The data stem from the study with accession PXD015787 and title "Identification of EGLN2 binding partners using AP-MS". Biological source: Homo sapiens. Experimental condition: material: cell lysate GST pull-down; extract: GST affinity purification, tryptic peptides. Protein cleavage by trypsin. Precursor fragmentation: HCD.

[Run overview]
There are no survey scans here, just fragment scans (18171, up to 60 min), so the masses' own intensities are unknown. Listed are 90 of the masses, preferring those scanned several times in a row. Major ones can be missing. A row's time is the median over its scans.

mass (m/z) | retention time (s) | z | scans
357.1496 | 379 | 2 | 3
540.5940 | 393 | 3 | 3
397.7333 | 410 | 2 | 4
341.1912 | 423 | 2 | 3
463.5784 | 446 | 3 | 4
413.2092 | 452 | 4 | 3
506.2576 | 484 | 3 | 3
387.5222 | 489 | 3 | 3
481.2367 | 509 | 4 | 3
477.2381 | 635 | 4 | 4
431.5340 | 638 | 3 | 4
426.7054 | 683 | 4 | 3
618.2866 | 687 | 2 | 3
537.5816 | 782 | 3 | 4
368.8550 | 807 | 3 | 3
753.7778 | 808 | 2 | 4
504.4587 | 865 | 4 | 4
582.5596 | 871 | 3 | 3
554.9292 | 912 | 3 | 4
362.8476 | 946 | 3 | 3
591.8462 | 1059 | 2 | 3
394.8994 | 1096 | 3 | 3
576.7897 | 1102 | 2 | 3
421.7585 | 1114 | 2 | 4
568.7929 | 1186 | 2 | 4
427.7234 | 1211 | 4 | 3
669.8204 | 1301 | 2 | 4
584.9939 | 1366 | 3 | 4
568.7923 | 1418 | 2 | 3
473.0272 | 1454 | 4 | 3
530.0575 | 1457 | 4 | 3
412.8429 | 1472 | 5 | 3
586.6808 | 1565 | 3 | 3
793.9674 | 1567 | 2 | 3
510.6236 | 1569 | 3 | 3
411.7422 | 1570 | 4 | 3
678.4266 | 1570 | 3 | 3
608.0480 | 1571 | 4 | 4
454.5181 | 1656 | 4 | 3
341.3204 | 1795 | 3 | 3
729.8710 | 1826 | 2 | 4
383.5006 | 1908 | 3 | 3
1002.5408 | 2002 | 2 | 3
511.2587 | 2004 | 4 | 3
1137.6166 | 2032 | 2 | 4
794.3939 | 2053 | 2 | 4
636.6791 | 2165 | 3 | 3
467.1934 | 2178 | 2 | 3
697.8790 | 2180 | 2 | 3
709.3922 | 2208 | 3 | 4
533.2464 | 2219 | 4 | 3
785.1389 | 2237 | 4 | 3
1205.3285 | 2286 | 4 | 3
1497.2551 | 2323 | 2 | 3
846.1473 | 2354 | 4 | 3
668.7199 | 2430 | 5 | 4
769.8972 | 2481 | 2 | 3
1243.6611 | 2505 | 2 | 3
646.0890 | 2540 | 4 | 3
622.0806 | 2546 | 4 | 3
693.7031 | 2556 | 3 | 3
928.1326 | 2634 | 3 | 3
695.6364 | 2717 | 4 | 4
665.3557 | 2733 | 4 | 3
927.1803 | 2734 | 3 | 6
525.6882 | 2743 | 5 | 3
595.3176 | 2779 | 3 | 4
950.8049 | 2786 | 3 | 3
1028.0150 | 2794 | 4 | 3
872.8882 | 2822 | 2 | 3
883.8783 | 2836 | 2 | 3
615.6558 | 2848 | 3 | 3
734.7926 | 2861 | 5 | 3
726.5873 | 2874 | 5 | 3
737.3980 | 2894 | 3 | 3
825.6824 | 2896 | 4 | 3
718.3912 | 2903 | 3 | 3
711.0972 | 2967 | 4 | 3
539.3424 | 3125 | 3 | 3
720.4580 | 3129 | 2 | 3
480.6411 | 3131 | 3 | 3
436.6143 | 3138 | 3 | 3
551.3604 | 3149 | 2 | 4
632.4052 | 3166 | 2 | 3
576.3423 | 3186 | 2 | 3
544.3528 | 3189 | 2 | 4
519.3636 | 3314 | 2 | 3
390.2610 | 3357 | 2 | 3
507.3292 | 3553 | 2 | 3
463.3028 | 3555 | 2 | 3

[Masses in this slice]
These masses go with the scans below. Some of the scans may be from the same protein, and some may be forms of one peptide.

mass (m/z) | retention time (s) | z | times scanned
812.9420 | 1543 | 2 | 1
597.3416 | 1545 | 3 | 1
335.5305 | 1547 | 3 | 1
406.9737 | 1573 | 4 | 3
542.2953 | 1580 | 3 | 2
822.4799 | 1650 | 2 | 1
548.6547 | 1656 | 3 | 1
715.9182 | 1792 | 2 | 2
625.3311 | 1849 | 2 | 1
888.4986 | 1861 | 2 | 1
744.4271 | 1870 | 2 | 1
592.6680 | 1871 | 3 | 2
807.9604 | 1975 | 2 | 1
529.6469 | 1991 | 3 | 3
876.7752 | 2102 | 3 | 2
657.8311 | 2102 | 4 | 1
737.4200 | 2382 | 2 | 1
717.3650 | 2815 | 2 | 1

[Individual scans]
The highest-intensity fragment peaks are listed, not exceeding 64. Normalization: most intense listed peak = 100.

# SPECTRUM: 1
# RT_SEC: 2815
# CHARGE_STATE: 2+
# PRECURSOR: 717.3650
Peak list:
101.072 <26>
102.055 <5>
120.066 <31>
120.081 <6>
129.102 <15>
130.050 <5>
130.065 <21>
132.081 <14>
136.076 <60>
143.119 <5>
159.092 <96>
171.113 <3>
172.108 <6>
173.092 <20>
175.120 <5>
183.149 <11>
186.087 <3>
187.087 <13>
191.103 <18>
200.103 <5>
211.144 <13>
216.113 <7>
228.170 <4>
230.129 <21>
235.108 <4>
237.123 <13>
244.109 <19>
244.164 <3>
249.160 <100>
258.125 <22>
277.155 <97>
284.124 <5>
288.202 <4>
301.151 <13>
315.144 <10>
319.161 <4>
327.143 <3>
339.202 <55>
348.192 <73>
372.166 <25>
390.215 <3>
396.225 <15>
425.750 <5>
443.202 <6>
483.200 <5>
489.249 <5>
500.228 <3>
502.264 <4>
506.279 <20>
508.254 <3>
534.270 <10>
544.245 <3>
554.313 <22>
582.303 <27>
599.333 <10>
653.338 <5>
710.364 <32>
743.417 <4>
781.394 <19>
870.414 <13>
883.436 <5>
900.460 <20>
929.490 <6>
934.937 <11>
Candidates, best first:
1. YIAWPLQGWQAT | very strong
Source protein: Glutathione S-transferase class-mu 26 kDa isozyme (P08515, Schistosoma japonicum)
Peak annotations: {"y1": 120.066, "y2": 191.103, "y3": 319.161, "y8": 900.460, "b2": 277.155, "b3": 348.192, "b4": 534.270, "b8": 929.490, "y1-H2O": 102.055, "y2-H2O": 173.092, "y3-H2O": 301.151, "y8-NH3": 883.436, "a2": 249.160, "a4": 506.279, "int QA-CO": 172.108, "int PL-CO": 183.149, "int QG": 186.087, "int QA": 200.103, "int PL": 211.144, "int GW-CO": 216.113, "int AW-CO": 230.129, "int GW": 244.109, "int AW": 258.125, "int WQ": 315.144, "int PLQ": 339.202, "int QGW": 372.166, "int PLQG": 396.225, "int GWQA": 443.202, "int QGWQ": 500.228, "int PLQGW": 582.303, "int PLQGWQ": 710.364, "Q immonium": 101.072, "Y immonium": 136.076, "W immonium": 159.092}

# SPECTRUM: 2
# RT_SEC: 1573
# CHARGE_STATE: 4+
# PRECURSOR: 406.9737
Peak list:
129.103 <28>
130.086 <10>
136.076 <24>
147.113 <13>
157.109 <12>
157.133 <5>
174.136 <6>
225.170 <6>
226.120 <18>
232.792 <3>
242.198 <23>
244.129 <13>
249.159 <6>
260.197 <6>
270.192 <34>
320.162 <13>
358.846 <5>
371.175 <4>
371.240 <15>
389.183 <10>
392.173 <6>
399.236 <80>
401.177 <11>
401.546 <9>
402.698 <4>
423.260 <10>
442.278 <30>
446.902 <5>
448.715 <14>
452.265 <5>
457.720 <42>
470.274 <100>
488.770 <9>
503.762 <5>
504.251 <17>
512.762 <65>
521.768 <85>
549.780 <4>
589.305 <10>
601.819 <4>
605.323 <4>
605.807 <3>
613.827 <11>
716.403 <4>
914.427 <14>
Candidates, best first:
1. RIEAIPQIDKYLK, carrying a calcium ion in place of two protons (+37.947 Da) at an undetermined site | strong
Source protein: Glutathione S-transferase class-mu 26 kDa isozyme (P08515, Schistosoma japonicum)
Peak annotations: {"y1": 147.113, "y2": 260.197, "y3": 423.260, "y8++": 521.768, "y10++": 613.827, "b2": 270.192, "b3": 399.236, "b4": 470.274, "b10++": 601.819, "b10+++": 401.546, "y1-H2O": 129.103, "y1-NH3": 130.086, "y8-H2O++": 512.762, "b4-H2O": 452.265, "a2": 242.198, "a3": 371.240, "a4": 442.278, "int PQ": 226.120, "Y immonium": 136.076}

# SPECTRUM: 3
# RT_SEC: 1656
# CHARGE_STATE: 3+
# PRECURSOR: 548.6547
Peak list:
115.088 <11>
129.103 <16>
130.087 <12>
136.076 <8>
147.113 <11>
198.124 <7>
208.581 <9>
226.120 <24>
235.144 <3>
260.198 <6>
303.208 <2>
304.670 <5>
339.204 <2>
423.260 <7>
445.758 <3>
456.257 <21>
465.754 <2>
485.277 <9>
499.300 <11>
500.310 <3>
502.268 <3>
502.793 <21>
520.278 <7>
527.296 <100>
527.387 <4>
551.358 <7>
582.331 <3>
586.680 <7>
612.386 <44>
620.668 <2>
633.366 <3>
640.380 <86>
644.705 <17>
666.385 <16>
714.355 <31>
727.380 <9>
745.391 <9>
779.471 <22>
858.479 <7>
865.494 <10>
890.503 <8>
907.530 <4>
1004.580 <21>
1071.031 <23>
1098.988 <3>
Compared with scan 2, this peptide measures about 19.08 Da heavier. Recurring here: that scan's y1, y2 and y3.
Candidates, best first:
1. [Carbamidomethyl]-RIEAIPQIDKYLK | moderate
2. RIE[Carbamidomethyl]AIPQIDKYLK | very weak
Source protein: Glutathione S-transferase class-mu 26 kDa isozyme (P08515, Schistosoma japonicum), if the peptide is right
Peak annotations, assuming the first: {"y1": 147.113, "y2": 260.198, "y3": 423.260, "y4": 551.358, "y5": 666.385, "y6": 779.471, "y7": 907.530, "y8": 1004.580, "y8++": 502.793, "b3": 456.257, "b4": 527.296, "b5": 640.380, "b7": 865.494, "y1-H2O": 129.103, "y1-NH3": 130.087, "y7-NH3": 890.503, "y7-NH3++": 445.758, "a4": 499.300, "a5": 612.386, "int PQ-CO": 198.124, "int PQ": 226.120, "int IPQ": 339.204, "int QIDK": 485.277, "int IDKY": 520.278, "int PQIDK": 582.331, "int PQIDKY": 745.391, "Y immonium": 136.076}

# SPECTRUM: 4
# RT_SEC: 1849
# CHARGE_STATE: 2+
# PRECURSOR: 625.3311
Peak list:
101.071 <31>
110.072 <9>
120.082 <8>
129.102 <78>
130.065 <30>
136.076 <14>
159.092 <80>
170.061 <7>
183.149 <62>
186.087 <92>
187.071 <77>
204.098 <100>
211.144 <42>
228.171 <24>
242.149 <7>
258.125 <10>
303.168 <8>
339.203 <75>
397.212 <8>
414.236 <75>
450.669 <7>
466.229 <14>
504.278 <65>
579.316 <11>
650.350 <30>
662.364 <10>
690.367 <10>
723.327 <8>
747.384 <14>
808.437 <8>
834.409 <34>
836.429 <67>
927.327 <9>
Candidates, best first:
1. SSKYIAWPLQG | very strong
Source protein: Glutathione S-transferase class-mu 26 kDa isozyme (P08515, Schistosoma japonicum)
Peak annotations: {"y2": 204.098, "y4": 414.236, "b3": 303.168, "b4": 466.229, "b5": 579.316, "b6": 650.350, "b7": 836.429, "y2-H2O": 186.087, "y2-NH3": 187.071, "y4-NH3": 397.212, "a7": 808.437, "int PL-CO": 183.149, "int PL": 211.144, "int LQ": 242.149, "int AW": 258.125, "int PLQ": 339.203, "Q immonium": 101.071, "Y immonium": 136.076, "W immonium": 159.092}

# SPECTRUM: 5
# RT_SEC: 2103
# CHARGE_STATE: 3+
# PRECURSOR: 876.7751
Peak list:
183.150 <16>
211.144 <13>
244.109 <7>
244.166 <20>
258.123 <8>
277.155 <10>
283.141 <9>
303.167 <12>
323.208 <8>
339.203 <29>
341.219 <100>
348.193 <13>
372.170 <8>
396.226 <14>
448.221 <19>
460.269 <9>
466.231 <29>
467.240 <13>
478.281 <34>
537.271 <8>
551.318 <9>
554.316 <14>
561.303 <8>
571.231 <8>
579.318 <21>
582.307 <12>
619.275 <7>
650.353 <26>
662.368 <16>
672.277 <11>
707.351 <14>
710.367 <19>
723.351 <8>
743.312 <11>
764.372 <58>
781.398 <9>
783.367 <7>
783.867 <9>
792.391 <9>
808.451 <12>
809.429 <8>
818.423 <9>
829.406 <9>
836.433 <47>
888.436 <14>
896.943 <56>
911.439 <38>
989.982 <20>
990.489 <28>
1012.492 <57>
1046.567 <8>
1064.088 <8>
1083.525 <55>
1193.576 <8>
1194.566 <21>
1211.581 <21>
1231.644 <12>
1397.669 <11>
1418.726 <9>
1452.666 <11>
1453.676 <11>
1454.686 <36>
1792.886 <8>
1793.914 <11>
Against scan 4, the neutral mass is about 1378.66 Da heavier. The peaks in common include that scan's b3, b4, b5, b6 and b7. Shifted by that mass: that scan's y4 to 1792.886 (y17 here).
Candidates, best first:
1. SSKYIAWPLQGWQATFGGGDHPPK | very strong
Source protein: Glutathione S-transferase class-mu 26 kDa isozyme (P08515, Schistosoma japonicum)
Peak annotations: {"y2": 244.166, "y3": 341.219, "y4": 478.281, "y7": 707.351, "y8": 764.372, "y9": 911.439, "y10": 1012.492, "y11": 1083.525, "y12": 1211.581, "y13": 1397.669, "y14": 1454.686, "y17": 1792.886, "y17++": 896.943, "b3": 303.167, "b4": 466.231, "b5": 579.318, "b6": 650.353, "b7": 836.433, "b8++": 467.240, "b9": 1046.567, "b11": 1231.644, "y3-H2O": 323.208, "y4-H2O": 460.269, "y12-H2O": 1193.576, "y12-NH3": 1194.566, "y15-NH3++": 783.367, "y17-NH3++": 888.436, "b4-H2O": 448.221, "b5-H2O": 561.303, "b7-H2O": 818.423, "a5": 551.318, "int PL-CO": 183.150, "int PL": 211.144, "int GW": 244.109, "int AW": 258.123, "int YI": 277.155, "int PLQ": 339.203, "int YIA": 348.193, "int QGW": 372.170, "int PLQG": 396.226, "int PLQGW": 582.307, "int PLQGWQ": 710.367, "y15-NH3++ isotope": 783.867}

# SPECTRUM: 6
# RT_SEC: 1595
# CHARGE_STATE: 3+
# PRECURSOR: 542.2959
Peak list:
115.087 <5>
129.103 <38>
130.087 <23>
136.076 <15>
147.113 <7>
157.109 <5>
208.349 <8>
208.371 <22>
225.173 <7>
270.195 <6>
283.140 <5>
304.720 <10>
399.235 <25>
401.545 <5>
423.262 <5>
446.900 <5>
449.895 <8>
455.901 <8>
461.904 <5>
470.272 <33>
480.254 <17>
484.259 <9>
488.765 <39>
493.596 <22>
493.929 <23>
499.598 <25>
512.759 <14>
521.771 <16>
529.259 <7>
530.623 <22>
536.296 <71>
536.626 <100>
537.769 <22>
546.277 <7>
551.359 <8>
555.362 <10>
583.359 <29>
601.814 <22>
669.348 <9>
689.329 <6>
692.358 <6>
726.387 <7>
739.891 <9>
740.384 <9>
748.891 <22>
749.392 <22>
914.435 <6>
Same neutral mass as scan 2, in a different charge state and at about the same time. Shared peaks include that scan's b2, b3, b4, b10++, y1, y3 and y8++.
Candidates, best first:
1. RIEAIPQIDKYLK with a calcium ion in place of two protons (+37.947 Da); the site is not settled | strong
Source protein: Glutathione S-transferase class-mu 26 kDa isozyme (P08515, Schistosoma japonicum)
Peak annotations: {"y1": 147.113, "y3": 423.262, "y4": 551.359, "y8++": 521.771, "b2": 270.195, "b3": 399.235, "b4": 470.272, "b5": 583.359, "b9++": 537.769, "b10++": 601.814, "b12++": 739.891, "y1-H2O": 129.103, "y1-NH3": 130.087, "y8-H2O++": 512.759, "y11-H2O++": 669.348, "y12-NH3++": 726.387, "b9-NH3++": 529.259, "a5": 555.362, "prec-H2O+++": 536.296, "prec-NH3+++": 536.626, "Y immonium": 136.076}

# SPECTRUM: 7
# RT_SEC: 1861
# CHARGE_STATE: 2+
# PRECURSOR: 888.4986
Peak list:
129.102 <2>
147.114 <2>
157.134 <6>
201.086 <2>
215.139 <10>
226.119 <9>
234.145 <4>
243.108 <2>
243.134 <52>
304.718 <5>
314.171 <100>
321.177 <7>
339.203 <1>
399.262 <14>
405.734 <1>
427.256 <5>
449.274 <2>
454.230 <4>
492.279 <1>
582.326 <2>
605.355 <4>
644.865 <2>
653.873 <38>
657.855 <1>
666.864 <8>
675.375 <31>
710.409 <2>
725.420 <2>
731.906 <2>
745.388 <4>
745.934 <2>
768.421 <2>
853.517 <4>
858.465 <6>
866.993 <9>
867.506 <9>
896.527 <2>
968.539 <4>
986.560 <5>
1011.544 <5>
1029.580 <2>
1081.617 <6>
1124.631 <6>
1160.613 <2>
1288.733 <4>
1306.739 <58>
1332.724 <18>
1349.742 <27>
Candidates, best first:
1. IEAIPQIDKYLK[Carbamyl]SSK | moderate
2. IEAIPQIDK[Carbamyl]YLKSSK | very weak
Source protein: Glutathione S-transferase class-mu 26 kDa isozyme (P08515, Schistosoma japonicum)
Peak annotations, assuming the first: {"y1": 147.114, "y2": 234.145, "y3": 321.177, "y4": 492.279, "y5": 605.355, "y6": 768.421, "y7": 896.527, "y8": 1011.544, "y9": 1124.631, "y11": 1349.742, "y11++": 675.375, "b2": 243.134, "b3": 314.171, "b4": 427.256, "y1-H2O": 129.102, "y11-NH3": 1332.724, "y11-NH3++": 666.864, "a2": 215.139, "a4": 399.262, "int EA": 201.086, "int PQ": 226.119, "int IPQ": 339.203, "int PQID": 454.230, "int PQIDK": 582.326, "int PQIDKY": 745.388}

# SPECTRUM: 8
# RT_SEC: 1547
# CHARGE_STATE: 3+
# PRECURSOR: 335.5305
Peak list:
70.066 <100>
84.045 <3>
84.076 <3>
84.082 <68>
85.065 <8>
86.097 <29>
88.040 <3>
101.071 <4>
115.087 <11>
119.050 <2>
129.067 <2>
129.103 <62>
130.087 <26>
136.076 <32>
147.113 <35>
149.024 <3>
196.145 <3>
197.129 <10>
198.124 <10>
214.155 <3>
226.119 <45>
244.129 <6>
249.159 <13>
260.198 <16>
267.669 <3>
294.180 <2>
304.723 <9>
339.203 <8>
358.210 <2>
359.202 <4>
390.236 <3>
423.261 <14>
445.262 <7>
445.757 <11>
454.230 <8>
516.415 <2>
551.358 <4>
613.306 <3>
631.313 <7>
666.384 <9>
Compared with scan 2, this peptide measures about 620.30 Da lighter. Recurring here: scan 2's y1, y2 and y3.
Candidates, best first:
1. PQIDKYLK | very strong
Source protein: Glutathione S-transferase class-mu 26 kDa isozyme (P08515, Schistosoma japonicum)
Peak annotations: {"y1": 147.113, "y2": 260.198, "y3": 423.261, "y4": 551.358, "y5": 666.384, "y6++": 390.236, "b2": 226.119, "b3": 339.203, "b4": 454.230, "y1-H2O": 129.103, "y1-NH3": 130.087, "y4-NH3++": 267.669, "y7-H2O++": 445.262, "y7-NH3++": 445.757, "a2": 198.124, "int DK": 244.129, "P immonium": 70.066, "Q-NH3 immonium": 84.045, "K-NH3 immonium": 84.082, "L/I immonium": 86.097, "D immonium": 88.040, "Q immonium": 101.071, "Y immonium": 136.076}

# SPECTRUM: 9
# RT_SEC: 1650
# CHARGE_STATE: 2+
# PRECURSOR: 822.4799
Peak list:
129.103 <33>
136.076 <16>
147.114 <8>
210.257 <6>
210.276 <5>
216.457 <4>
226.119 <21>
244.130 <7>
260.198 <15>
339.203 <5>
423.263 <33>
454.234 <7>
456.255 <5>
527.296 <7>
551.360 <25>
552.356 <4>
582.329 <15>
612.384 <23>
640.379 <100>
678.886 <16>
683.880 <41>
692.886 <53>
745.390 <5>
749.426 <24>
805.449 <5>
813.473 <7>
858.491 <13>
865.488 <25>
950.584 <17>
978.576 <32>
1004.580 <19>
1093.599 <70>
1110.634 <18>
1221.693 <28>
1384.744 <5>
Candidates, best first:
1. [Carbamidomethyl]-RIEAIPQIDKYLK | weak
2. RIE[Carbamidomethyl]AIPQIDKYLK | very weak
Source protein: Glutathione S-transferase class-mu 26 kDa isozyme (P08515, Schistosoma japonicum), if the peptide is right
Peak annotations, assuming the first: {"y1": 147.114, "y2": 260.198, "y3": 423.263, "y4": 551.360, "y8": 1004.580, "b3": 456.255, "b4": 527.296, "b5": 640.379, "b7": 865.488, "b8": 978.576, "b9": 1093.599, "b10": 1221.693, "b11": 1384.744, "b11++": 692.886, "b12++": 749.426, "y1-H2O": 129.103, "b11-H2O++": 683.880, "a5": 612.384, "a8": 950.584, "prec-H2O++": 813.473, "int PQ": 226.119, "int DK": 244.130, "int IPQ": 339.203, "int PQID": 454.234, "int PQIDK": 582.329, "int PQIDKY": 745.390, "Y immonium": 136.076}

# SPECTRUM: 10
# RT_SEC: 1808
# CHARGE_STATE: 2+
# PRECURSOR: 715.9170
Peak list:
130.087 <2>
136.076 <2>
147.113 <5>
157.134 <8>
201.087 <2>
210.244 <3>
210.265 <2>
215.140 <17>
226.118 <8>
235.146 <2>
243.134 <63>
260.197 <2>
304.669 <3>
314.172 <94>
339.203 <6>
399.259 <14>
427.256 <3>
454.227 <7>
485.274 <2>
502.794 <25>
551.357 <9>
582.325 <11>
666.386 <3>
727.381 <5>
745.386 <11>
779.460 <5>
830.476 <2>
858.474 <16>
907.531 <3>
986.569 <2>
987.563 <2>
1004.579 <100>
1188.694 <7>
Against scan 8, the neutral mass is about 426.25 Da heavier. The peaks in common include that scan's y1, y2, y4 and y5.
Candidates, best first:
1. IEAIPQIDKYLK | very strong
Source protein: Glutathione S-transferase class-mu 26 kDa isozyme (P08515, Schistosoma japonicum)
Peak annotations: {"y1": 147.113, "y2": 260.197, "y4": 551.357, "y5": 666.386, "y6": 779.460, "y7": 907.531, "y8": 1004.579, "y8++": 502.794, "y10": 1188.694, "b2": 243.134, "b3": 314.172, "b4": 427.256, "y1-NH3": 130.087, "y8-H2O": 986.569, "y8-NH3": 987.563, "a2": 215.140, "a4": 399.259, "int EA": 201.087, "int PQ": 226.118, "int IPQ": 339.203, "int PQID": 454.227, "int QIDK": 485.274, "int PQIDK": 582.325, "int PQIDKY": 745.386, "Y immonium": 136.076}

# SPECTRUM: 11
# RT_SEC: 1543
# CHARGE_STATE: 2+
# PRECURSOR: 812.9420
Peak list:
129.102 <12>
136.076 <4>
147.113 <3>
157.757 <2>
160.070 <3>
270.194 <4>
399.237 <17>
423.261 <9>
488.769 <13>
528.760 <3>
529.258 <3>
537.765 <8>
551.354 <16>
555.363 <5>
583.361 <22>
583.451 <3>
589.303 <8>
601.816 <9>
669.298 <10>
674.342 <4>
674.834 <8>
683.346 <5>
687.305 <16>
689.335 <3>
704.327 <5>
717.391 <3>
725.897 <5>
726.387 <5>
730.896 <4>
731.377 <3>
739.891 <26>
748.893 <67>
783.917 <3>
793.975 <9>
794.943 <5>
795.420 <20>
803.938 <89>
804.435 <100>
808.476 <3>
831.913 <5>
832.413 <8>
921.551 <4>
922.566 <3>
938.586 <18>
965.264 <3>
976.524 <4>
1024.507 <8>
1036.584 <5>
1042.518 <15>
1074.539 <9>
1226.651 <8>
Same neutral mass as scan 6, in a different charge state. Shared peaks include scan 6's b3, b5, b9++, b10++, b12++, y1, y3 and y4.
Candidates, best first:
1. RIEAIPQIDKYLK with a calcium ion in place of two protons (+37.947 Da); the site is not settled | strong
Source protein: Glutathione S-transferase class-mu 26 kDa isozyme (P08515, Schistosoma japonicum)
Peak annotations: {"y1": 147.113, "y3": 423.261, "y4": 551.354, "y5": 704.327, "y8": 1042.518, "y10": 1226.651, "b2": 270.194, "b3": 399.237, "b5": 583.361, "b7": 808.476, "b8": 921.551, "b9": 1074.539, "b9++": 537.765, "b10++": 601.816, "b11++": 683.346, "b12++": 739.891, "y1-H2O": 129.102, "y5-NH3": 687.305, "y8-H2O": 1024.507, "y12-H2O++": 725.897, "y12-NH3++": 726.387, "b9-H2O++": 528.760, "b9-NH3++": 529.258, "b11-H2O++": 674.342, "b11-NH3++": 674.834, "b12-H2O++": 730.896, "b12-NH3++": 731.377, "a5": 555.363, "prec-H2O++": 803.938, "prec-NH3++": 804.435, "Y immonium": 136.076}

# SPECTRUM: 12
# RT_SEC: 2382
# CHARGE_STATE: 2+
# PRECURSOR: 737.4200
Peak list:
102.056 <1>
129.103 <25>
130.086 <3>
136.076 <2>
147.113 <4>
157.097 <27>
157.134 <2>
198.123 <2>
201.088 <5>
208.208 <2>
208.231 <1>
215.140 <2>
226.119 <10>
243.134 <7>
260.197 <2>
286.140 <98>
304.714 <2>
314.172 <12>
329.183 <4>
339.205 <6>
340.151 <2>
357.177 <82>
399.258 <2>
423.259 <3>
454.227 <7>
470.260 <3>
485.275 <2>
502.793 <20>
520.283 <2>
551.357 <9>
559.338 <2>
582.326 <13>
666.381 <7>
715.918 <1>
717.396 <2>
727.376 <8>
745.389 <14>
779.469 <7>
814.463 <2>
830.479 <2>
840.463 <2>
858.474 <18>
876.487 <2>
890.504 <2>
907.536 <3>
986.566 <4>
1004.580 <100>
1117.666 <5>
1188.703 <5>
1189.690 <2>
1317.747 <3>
Compared with scan 10, this peptide measures about 43.01 Da heavier. Recurring here: that scan's y2, y4, y5, y6, y7, y8, y8++ and y10. Shifted by that mass: scan 10's b2 to 286.140, b3 to 357.177, b4 to 470.260.
Candidates, best first:
1. [Carbamyl]-IEAIPQIDKYLK | strong
Source protein: Glutathione S-transferase class-mu 26 kDa isozyme (P08515, Schistosoma japonicum)
Peak annotations: {"y1": 147.113, "y2": 260.197, "y3": 423.259, "y4": 551.357, "y5": 666.381, "y6": 779.469, "y7": 907.536, "y8": 1004.580, "y8++": 502.793, "y9": 1117.666, "y9++": 559.338, "y10": 1188.703, "y11": 1317.747, "b1": 157.097, "b2": 286.140, "b3": 357.177, "b4": 470.260, "y1-NH3": 130.086, "y7-NH3": 890.504, "y8-H2O": 986.566, "a1": 129.103, "a3": 329.183, "int PQ-CO": 198.123, "int EA": 201.088, "int PQ": 226.119, "int EAI": 314.172, "int IPQ": 339.205, "int PQID": 454.227, "int QIDK": 485.275, "int PQIDK": 582.326, "int PQIDKY": 745.389, "E immonium": 102.056, "Y immonium": 136.076}

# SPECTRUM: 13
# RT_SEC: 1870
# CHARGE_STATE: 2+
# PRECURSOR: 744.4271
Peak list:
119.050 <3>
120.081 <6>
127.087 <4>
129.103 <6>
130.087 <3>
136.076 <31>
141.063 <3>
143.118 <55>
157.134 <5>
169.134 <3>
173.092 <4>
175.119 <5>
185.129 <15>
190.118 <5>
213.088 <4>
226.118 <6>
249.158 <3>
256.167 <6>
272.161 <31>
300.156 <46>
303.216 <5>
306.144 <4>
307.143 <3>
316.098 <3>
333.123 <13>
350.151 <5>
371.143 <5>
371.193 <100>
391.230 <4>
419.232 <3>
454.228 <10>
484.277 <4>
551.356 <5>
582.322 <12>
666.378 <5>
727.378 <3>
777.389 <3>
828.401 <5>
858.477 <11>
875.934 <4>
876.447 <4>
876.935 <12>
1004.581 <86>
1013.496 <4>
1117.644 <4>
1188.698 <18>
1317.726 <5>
Compared with scan 10, this peptide measures about 57.02 Da heavier. The peaks in common include that scan's y4, y5, y8 and y10. Moved by the same mass: that scan's b2 to 300.156, b3 to 371.193, b4 to 484.277.
Candidates, best first:
1. [Carbamidomethyl]-IEAIPQIDKYLK | moderate
2. IE[Carbamidomethyl]AIPQIDKYLK | very weak
Source protein: Glutathione S-transferase class-mu 26 kDa isozyme (P08515, Schistosoma japonicum), if the peptide is right
Peak annotations, assuming the first: {"y4": 551.356, "y5": 666.378, "y8": 1004.581, "y10": 1188.698, "b2": 300.156, "b3": 371.193, "b4": 484.277, "y1-H2O": 129.103, "y1-NH3": 130.087, "a1": 143.118, "a2": 272.161, "int AI-CO": 157.134, "int AI": 185.129, "int PQ": 226.118, "int PQID": 454.228, "int PQIDK": 582.322, "Y immonium": 136.076}

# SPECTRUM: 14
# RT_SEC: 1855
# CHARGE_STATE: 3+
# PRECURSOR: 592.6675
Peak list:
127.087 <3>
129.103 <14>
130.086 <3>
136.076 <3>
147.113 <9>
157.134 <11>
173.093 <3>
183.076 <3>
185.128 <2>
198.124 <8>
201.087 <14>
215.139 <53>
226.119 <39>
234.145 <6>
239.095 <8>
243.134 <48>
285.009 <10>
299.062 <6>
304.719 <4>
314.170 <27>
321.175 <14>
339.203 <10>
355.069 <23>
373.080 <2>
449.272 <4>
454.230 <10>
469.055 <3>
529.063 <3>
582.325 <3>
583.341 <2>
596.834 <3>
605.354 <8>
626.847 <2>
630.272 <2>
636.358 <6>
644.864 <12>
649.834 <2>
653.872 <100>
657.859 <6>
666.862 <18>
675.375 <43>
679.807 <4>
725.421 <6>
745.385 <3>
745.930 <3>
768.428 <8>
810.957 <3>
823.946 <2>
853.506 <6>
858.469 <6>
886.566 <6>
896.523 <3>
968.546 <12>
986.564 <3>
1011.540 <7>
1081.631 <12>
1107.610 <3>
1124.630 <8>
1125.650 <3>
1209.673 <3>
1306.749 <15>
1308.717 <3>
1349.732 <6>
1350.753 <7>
Candidates, best first:
1. IEAIPQIDK[Carbamyl]YLKSSK | weak
2. IEAIPQIDKYLK[Carbamyl]SSK | very weak
Source protein: Glutathione S-transferase class-mu 26 kDa isozyme (P08515, Schistosoma japonicum), if the peptide is right
Peak annotations, assuming the first: {"y1": 147.113, "y2": 234.145, "y3": 321.175, "y4": 449.272, "y6": 725.421, "y7": 896.523, "y8": 1011.540, "y9": 1124.630, "y10++": 626.847, "y11": 1349.732, "y11++": 675.375, "b2": 243.134, "b3": 314.170, "y1-H2O": 129.103, "y1-NH3": 130.086, "y9-NH3": 1107.610, "y11-NH3++": 666.862, "a2": 215.139, "int IPQ": 339.203, "int PQID": 454.230, "Y immonium": 136.076}

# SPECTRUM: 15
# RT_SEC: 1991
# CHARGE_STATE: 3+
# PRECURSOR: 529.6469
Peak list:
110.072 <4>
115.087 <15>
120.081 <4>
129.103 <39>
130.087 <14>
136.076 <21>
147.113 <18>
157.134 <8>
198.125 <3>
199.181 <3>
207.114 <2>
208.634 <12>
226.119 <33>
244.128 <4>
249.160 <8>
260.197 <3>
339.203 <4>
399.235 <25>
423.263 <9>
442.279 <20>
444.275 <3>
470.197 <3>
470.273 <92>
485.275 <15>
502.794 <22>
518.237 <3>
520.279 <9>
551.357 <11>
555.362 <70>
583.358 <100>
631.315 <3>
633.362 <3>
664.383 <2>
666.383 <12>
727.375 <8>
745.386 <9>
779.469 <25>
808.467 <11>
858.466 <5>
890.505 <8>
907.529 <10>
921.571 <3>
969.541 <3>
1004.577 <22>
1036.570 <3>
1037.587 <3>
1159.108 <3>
Relative to scan 2, the neutral mass is about 37.95 Da lighter. Shared peaks include scan 2's b3, b4, y1, y2 and y3. Shifted by that mass, divided by the ion's charge: scan 2's y8++ to 502.794.
Candidates, best first:
1. RIEAIPQIDKYLK | very strong
Source protein: Glutathione S-transferase class-mu 26 kDa isozyme (P08515, Schistosoma japonicum)
Peak annotations: {"y1": 147.113, "y2": 260.197, "y3": 423.263, "y4": 551.357, "y5": 666.383, "y6": 779.469, "y7": 907.529, "y8": 1004.577, "y8++": 502.794, "b3": 399.235, "b4": 470.273, "b5": 583.358, "b7": 808.467, "b9": 1036.570, "b11++": 664.383, "y1-H2O": 129.103, "y1-NH3": 130.087, "y7-NH3": 890.505, "a4": 442.279, "a5": 555.362, "int PQ-CO": 198.125, "int PQ": 226.119, "int DK": 244.128, "int IPQ": 339.203, "int QIDK": 485.275, "int IDKY": 520.279, "int PQIDKY": 745.386, "Y immonium": 136.076}

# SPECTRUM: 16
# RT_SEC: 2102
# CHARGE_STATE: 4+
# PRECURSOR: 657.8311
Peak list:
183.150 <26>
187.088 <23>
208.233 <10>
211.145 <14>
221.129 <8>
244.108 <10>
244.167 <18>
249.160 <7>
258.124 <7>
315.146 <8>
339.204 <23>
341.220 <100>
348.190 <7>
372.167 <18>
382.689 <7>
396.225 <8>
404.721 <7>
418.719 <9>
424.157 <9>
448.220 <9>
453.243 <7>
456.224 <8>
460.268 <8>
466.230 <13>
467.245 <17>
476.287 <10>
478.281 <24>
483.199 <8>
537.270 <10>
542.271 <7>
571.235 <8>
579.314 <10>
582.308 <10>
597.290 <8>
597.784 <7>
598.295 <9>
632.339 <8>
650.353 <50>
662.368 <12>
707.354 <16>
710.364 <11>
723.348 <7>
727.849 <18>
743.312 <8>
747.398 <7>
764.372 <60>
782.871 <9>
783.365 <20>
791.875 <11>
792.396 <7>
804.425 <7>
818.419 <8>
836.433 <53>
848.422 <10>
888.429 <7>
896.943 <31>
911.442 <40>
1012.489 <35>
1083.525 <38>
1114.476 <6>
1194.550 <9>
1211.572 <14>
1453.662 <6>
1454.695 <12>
Same neutral mass as scan 5, in a different charge state and at about the same time. Recurring here: that scan's y7, y8, y9, y10, y11, y12, y14 and y17++.
Candidates, best first:
1. SSKYIAWPLQGWQATFGGGDHPPK | very strong
Source protein: Glutathione S-transferase class-mu 26 kDa isozyme (P08515, Schistosoma japonicum)
Peak annotations: {"y2": 244.167, "y3": 341.220, "y4": 478.281, "y7": 707.354, "y8": 764.372, "y8++": 382.689, "y9": 911.442, "y9++": 456.224, "y10": 1012.489, "y11": 1083.525, "y11++": 542.271, "y12": 1211.572, "y14": 1454.695, "y14++": 727.849, "y15++": 791.875, "y16++": 848.422, "y17++": 896.943, "y17+++": 598.295, "b4": 466.230, "b5": 579.314, "b6": 650.353, "b7": 836.433, "b7++": 418.719, "b8++": 467.245, "y4-H2O": 460.268, "y12-NH3": 1194.550, "y12-H2O++": 597.290, "y12-NH3++": 597.784, "y15-H2O++": 782.871, "y15-NH3++": 783.365, "y17-NH3++": 888.429, "b4-H2O": 448.220, "b6-H2O": 632.339, "b7-H2O": 818.419, "int PL-CO": 183.150, "int PL": 211.145, "int GW": 244.108, "int AW": 258.124, "int WQ": 315.146, "int PLQ": 339.204, "int QGW": 372.167, "int PLQG": 396.225, "int KYIA": 476.287, "int PLQGW": 582.308, "int PLQGWQ": 710.364}

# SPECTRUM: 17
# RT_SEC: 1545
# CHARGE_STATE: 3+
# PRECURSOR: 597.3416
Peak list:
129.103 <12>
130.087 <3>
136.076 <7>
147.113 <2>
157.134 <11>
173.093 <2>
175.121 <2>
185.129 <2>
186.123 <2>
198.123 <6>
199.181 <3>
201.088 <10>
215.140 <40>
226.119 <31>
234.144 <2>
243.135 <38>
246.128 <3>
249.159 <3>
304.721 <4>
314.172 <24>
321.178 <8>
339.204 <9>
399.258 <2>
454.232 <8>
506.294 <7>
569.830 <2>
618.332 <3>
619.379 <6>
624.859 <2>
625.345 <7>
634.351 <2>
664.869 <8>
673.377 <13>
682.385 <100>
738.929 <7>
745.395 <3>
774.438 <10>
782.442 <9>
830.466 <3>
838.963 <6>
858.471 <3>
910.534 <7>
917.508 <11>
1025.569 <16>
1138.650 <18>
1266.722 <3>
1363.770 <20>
Compared with scan 10, the neutral mass is about 359.18 Da heavier. Recurring here: that scan's b2, b3 and y1. Shifted by that mass: that scan's y2 to 619.379 (y5 here), y4 to 910.534 (y7 here), y5 to 1025.569 (y8 here), y6 to 1138.650 (y9 here), y7 to 1266.722 (y10 here).
Candidates, best first:
1. IEAIPQIDKYLK[Carbamidomethyl]SSK | moderate
Source protein: Glutathione S-transferase class-mu 26 kDa isozyme (P08515, Schistosoma japonicum), if the peptide is right
Peak annotations: {"y1": 147.113, "y2": 234.144, "y3": 321.178, "y4": 506.294, "y5": 619.379, "y6": 782.442, "y7": 910.534, "y8": 1025.569, "y9": 1138.650, "y9++": 569.830, "y10": 1266.722, "y11": 1363.770, "y11++": 682.385, "y12++": 738.929, "y13++": 774.438, "y14++": 838.963, "b2": 243.135, "b3": 314.172, "y1-H2O": 129.103, "y1-NH3": 130.087, "y10-H2O++": 624.859, "y10-NH3++": 625.345, "y11-H2O++": 673.377, "y14-NH3++": 830.466, "b6-H2O": 634.351, "a2": 215.140, "int AI-CO": 157.134, "int EA-CO": 173.093, "int AI": 185.129, "int PQ-CO": 198.123, "int EA": 201.088, "int PQ": 226.119, "int IPQ": 339.204, "int PQID": 454.232, "int PQIDKY": 745.395, "Y immonium": 136.076}

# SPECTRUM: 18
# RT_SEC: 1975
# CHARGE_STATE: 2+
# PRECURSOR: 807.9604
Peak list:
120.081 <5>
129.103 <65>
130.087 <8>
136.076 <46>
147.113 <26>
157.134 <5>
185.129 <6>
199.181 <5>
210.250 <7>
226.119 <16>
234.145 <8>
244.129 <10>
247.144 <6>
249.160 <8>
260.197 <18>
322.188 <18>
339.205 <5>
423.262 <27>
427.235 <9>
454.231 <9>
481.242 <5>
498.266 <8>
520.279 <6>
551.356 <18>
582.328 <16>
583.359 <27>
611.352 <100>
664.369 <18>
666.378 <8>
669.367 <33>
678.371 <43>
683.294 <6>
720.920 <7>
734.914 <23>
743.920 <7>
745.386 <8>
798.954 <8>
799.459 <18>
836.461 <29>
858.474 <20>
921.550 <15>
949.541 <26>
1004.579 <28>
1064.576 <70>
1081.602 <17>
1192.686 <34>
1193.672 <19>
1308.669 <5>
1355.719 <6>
Compared with scan 15, the neutral mass is about 27.99 Da heavier. The peaks in common include scan 15's y1, y2, y3, y4, y5 and y8. Shifted by that mass, divided by the ion's charge: scan 15's b4 to 498.266, b5 to 611.352, b7 to 836.461, b9 to 1064.576, b11++ to 678.371.
Candidates, best first:
1. [Formyl]-RIEAIPQIDKYLK | moderate
Source protein: Glutathione S-transferase class-mu 26 kDa isozyme (P08515, Schistosoma japonicum), if the peptide is right
Peak annotations: {"y1": 147.113, "y2": 260.197, "y3": 423.262, "y4": 551.356, "y5": 666.378, "y8": 1004.579, "b3": 427.235, "b4": 498.266, "b5": 611.352, "b7": 836.461, "b8": 949.541, "b9": 1064.576, "b10": 1192.686, "b11": 1355.719, "b11++": 678.371, "b12++": 734.914, "y1-H2O": 129.103, "y1-NH3": 130.087, "b4-NH3": 481.242, "b11-H2O++": 669.367, "a5": 583.359, "a8": 921.550, "prec-H2O++": 798.954, "prec-NH3++": 799.459, "int AI-CO": 157.134, "int AI": 185.129, "int PQ": 226.119, "int DK": 244.129, "int IPQ": 339.205, "int PQID": 454.231, "int IDKY": 520.279, "int PQIDK": 582.328, "int PQIDKY": 745.386, "Y immonium": 136.076}

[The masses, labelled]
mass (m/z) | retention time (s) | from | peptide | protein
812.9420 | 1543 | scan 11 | RIEAIPQIDKYLK + a calcium ion in place of two protons (+37.947 Da) (site open) | Glutathione S-transferase class-mu 26 kDa isozyme (P08515)
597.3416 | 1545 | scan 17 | IEAIPQIDKYLK[Carbamidomethyl]SSK (uncertain) | Glutathione S-transferase class-mu 26 kDa isozyme (P08515), if the peptide is right
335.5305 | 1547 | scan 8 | PQIDKYLK | Glutathione S-transferase class-mu 26 kDa isozyme (P08515)
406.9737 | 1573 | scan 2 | RIEAIPQIDKYLK + a calcium ion in place of two protons (+37.947 Da) (site open) | Glutathione S-transferase class-mu 26 kDa isozyme (P08515)
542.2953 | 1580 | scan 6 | RIEAIPQIDKYLK + a calcium ion in place of two protons (+37.947 Da) (site open) | Glutathione S-transferase class-mu 26 kDa isozyme (P08515)
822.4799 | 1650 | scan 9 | [Carbamidomethyl]-RIEAIPQIDKYLK (only a guess) | Glutathione S-transferase class-mu 26 kDa isozyme (P08515), if the peptide is right
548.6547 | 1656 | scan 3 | [Carbamidomethyl]-RIEAIPQIDKYLK (uncertain) | Glutathione S-transferase class-mu 26 kDa isozyme (P08515), if the peptide is right
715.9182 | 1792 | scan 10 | IEAIPQIDKYLK | Glutathione S-transferase class-mu 26 kDa isozyme (P08515)
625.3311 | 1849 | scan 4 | SSKYIAWPLQG | Glutathione S-transferase class-mu 26 kDa isozyme (P08515)
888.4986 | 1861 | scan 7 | IEAIPQIDKYLK[Carbamyl]SSK (site uncertain) | Glutathione S-transferase class-mu 26 kDa isozyme (P08515)
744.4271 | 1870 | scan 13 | [Carbamidomethyl]-IEAIPQIDKYLK (uncertain) | Glutathione S-transferase class-mu 26 kDa isozyme (P08515), if the peptide is right
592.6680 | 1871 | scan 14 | IEAIPQIDK[Carbamyl]YLKSSK (only a guess) | Glutathione S-transferase class-mu 26 kDa isozyme (P08515), if the peptide is right
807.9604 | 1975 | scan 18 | [Formyl]-RIEAIPQIDKYLK (uncertain) | Glutathione S-transferase class-mu 26 kDa isozyme (P08515), if the peptide is right
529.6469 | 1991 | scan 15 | RIEAIPQIDKYLK | Glutathione S-transferase class-mu 26 kDa isozyme (P08515)
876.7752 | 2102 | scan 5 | SSKYIAWPLQGWQATFGGGDHPPK | Glutathione S-transferase class-mu 26 kDa isozyme (P08515)
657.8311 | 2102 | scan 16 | SSKYIAWPLQGWQATFGGGDHPPK | Glutathione S-transferase class-mu 26 kDa isozyme (P08515)
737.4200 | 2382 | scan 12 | [Carbamyl]-IEAIPQIDKYLK | Glutathione S-transferase class-mu 26 kDa isozyme (P08515)
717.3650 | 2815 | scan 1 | YIAWPLQGWQAT | Glutathione S-transferase class-mu 26 kDa isozyme (P08515)

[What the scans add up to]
- Scans 1, 2, 4, 5, 6, 7, 8, 10, 11, 12, 15 and 16: 7 peptides of Glutathione S-transferase class-mu 26 kDa isozyme (P08515, Schistosoma japonicum). These scans cover residues 182-218 of its 218 residues. Scans 3, 9, 13, 14, 17 and 18 may belong here too.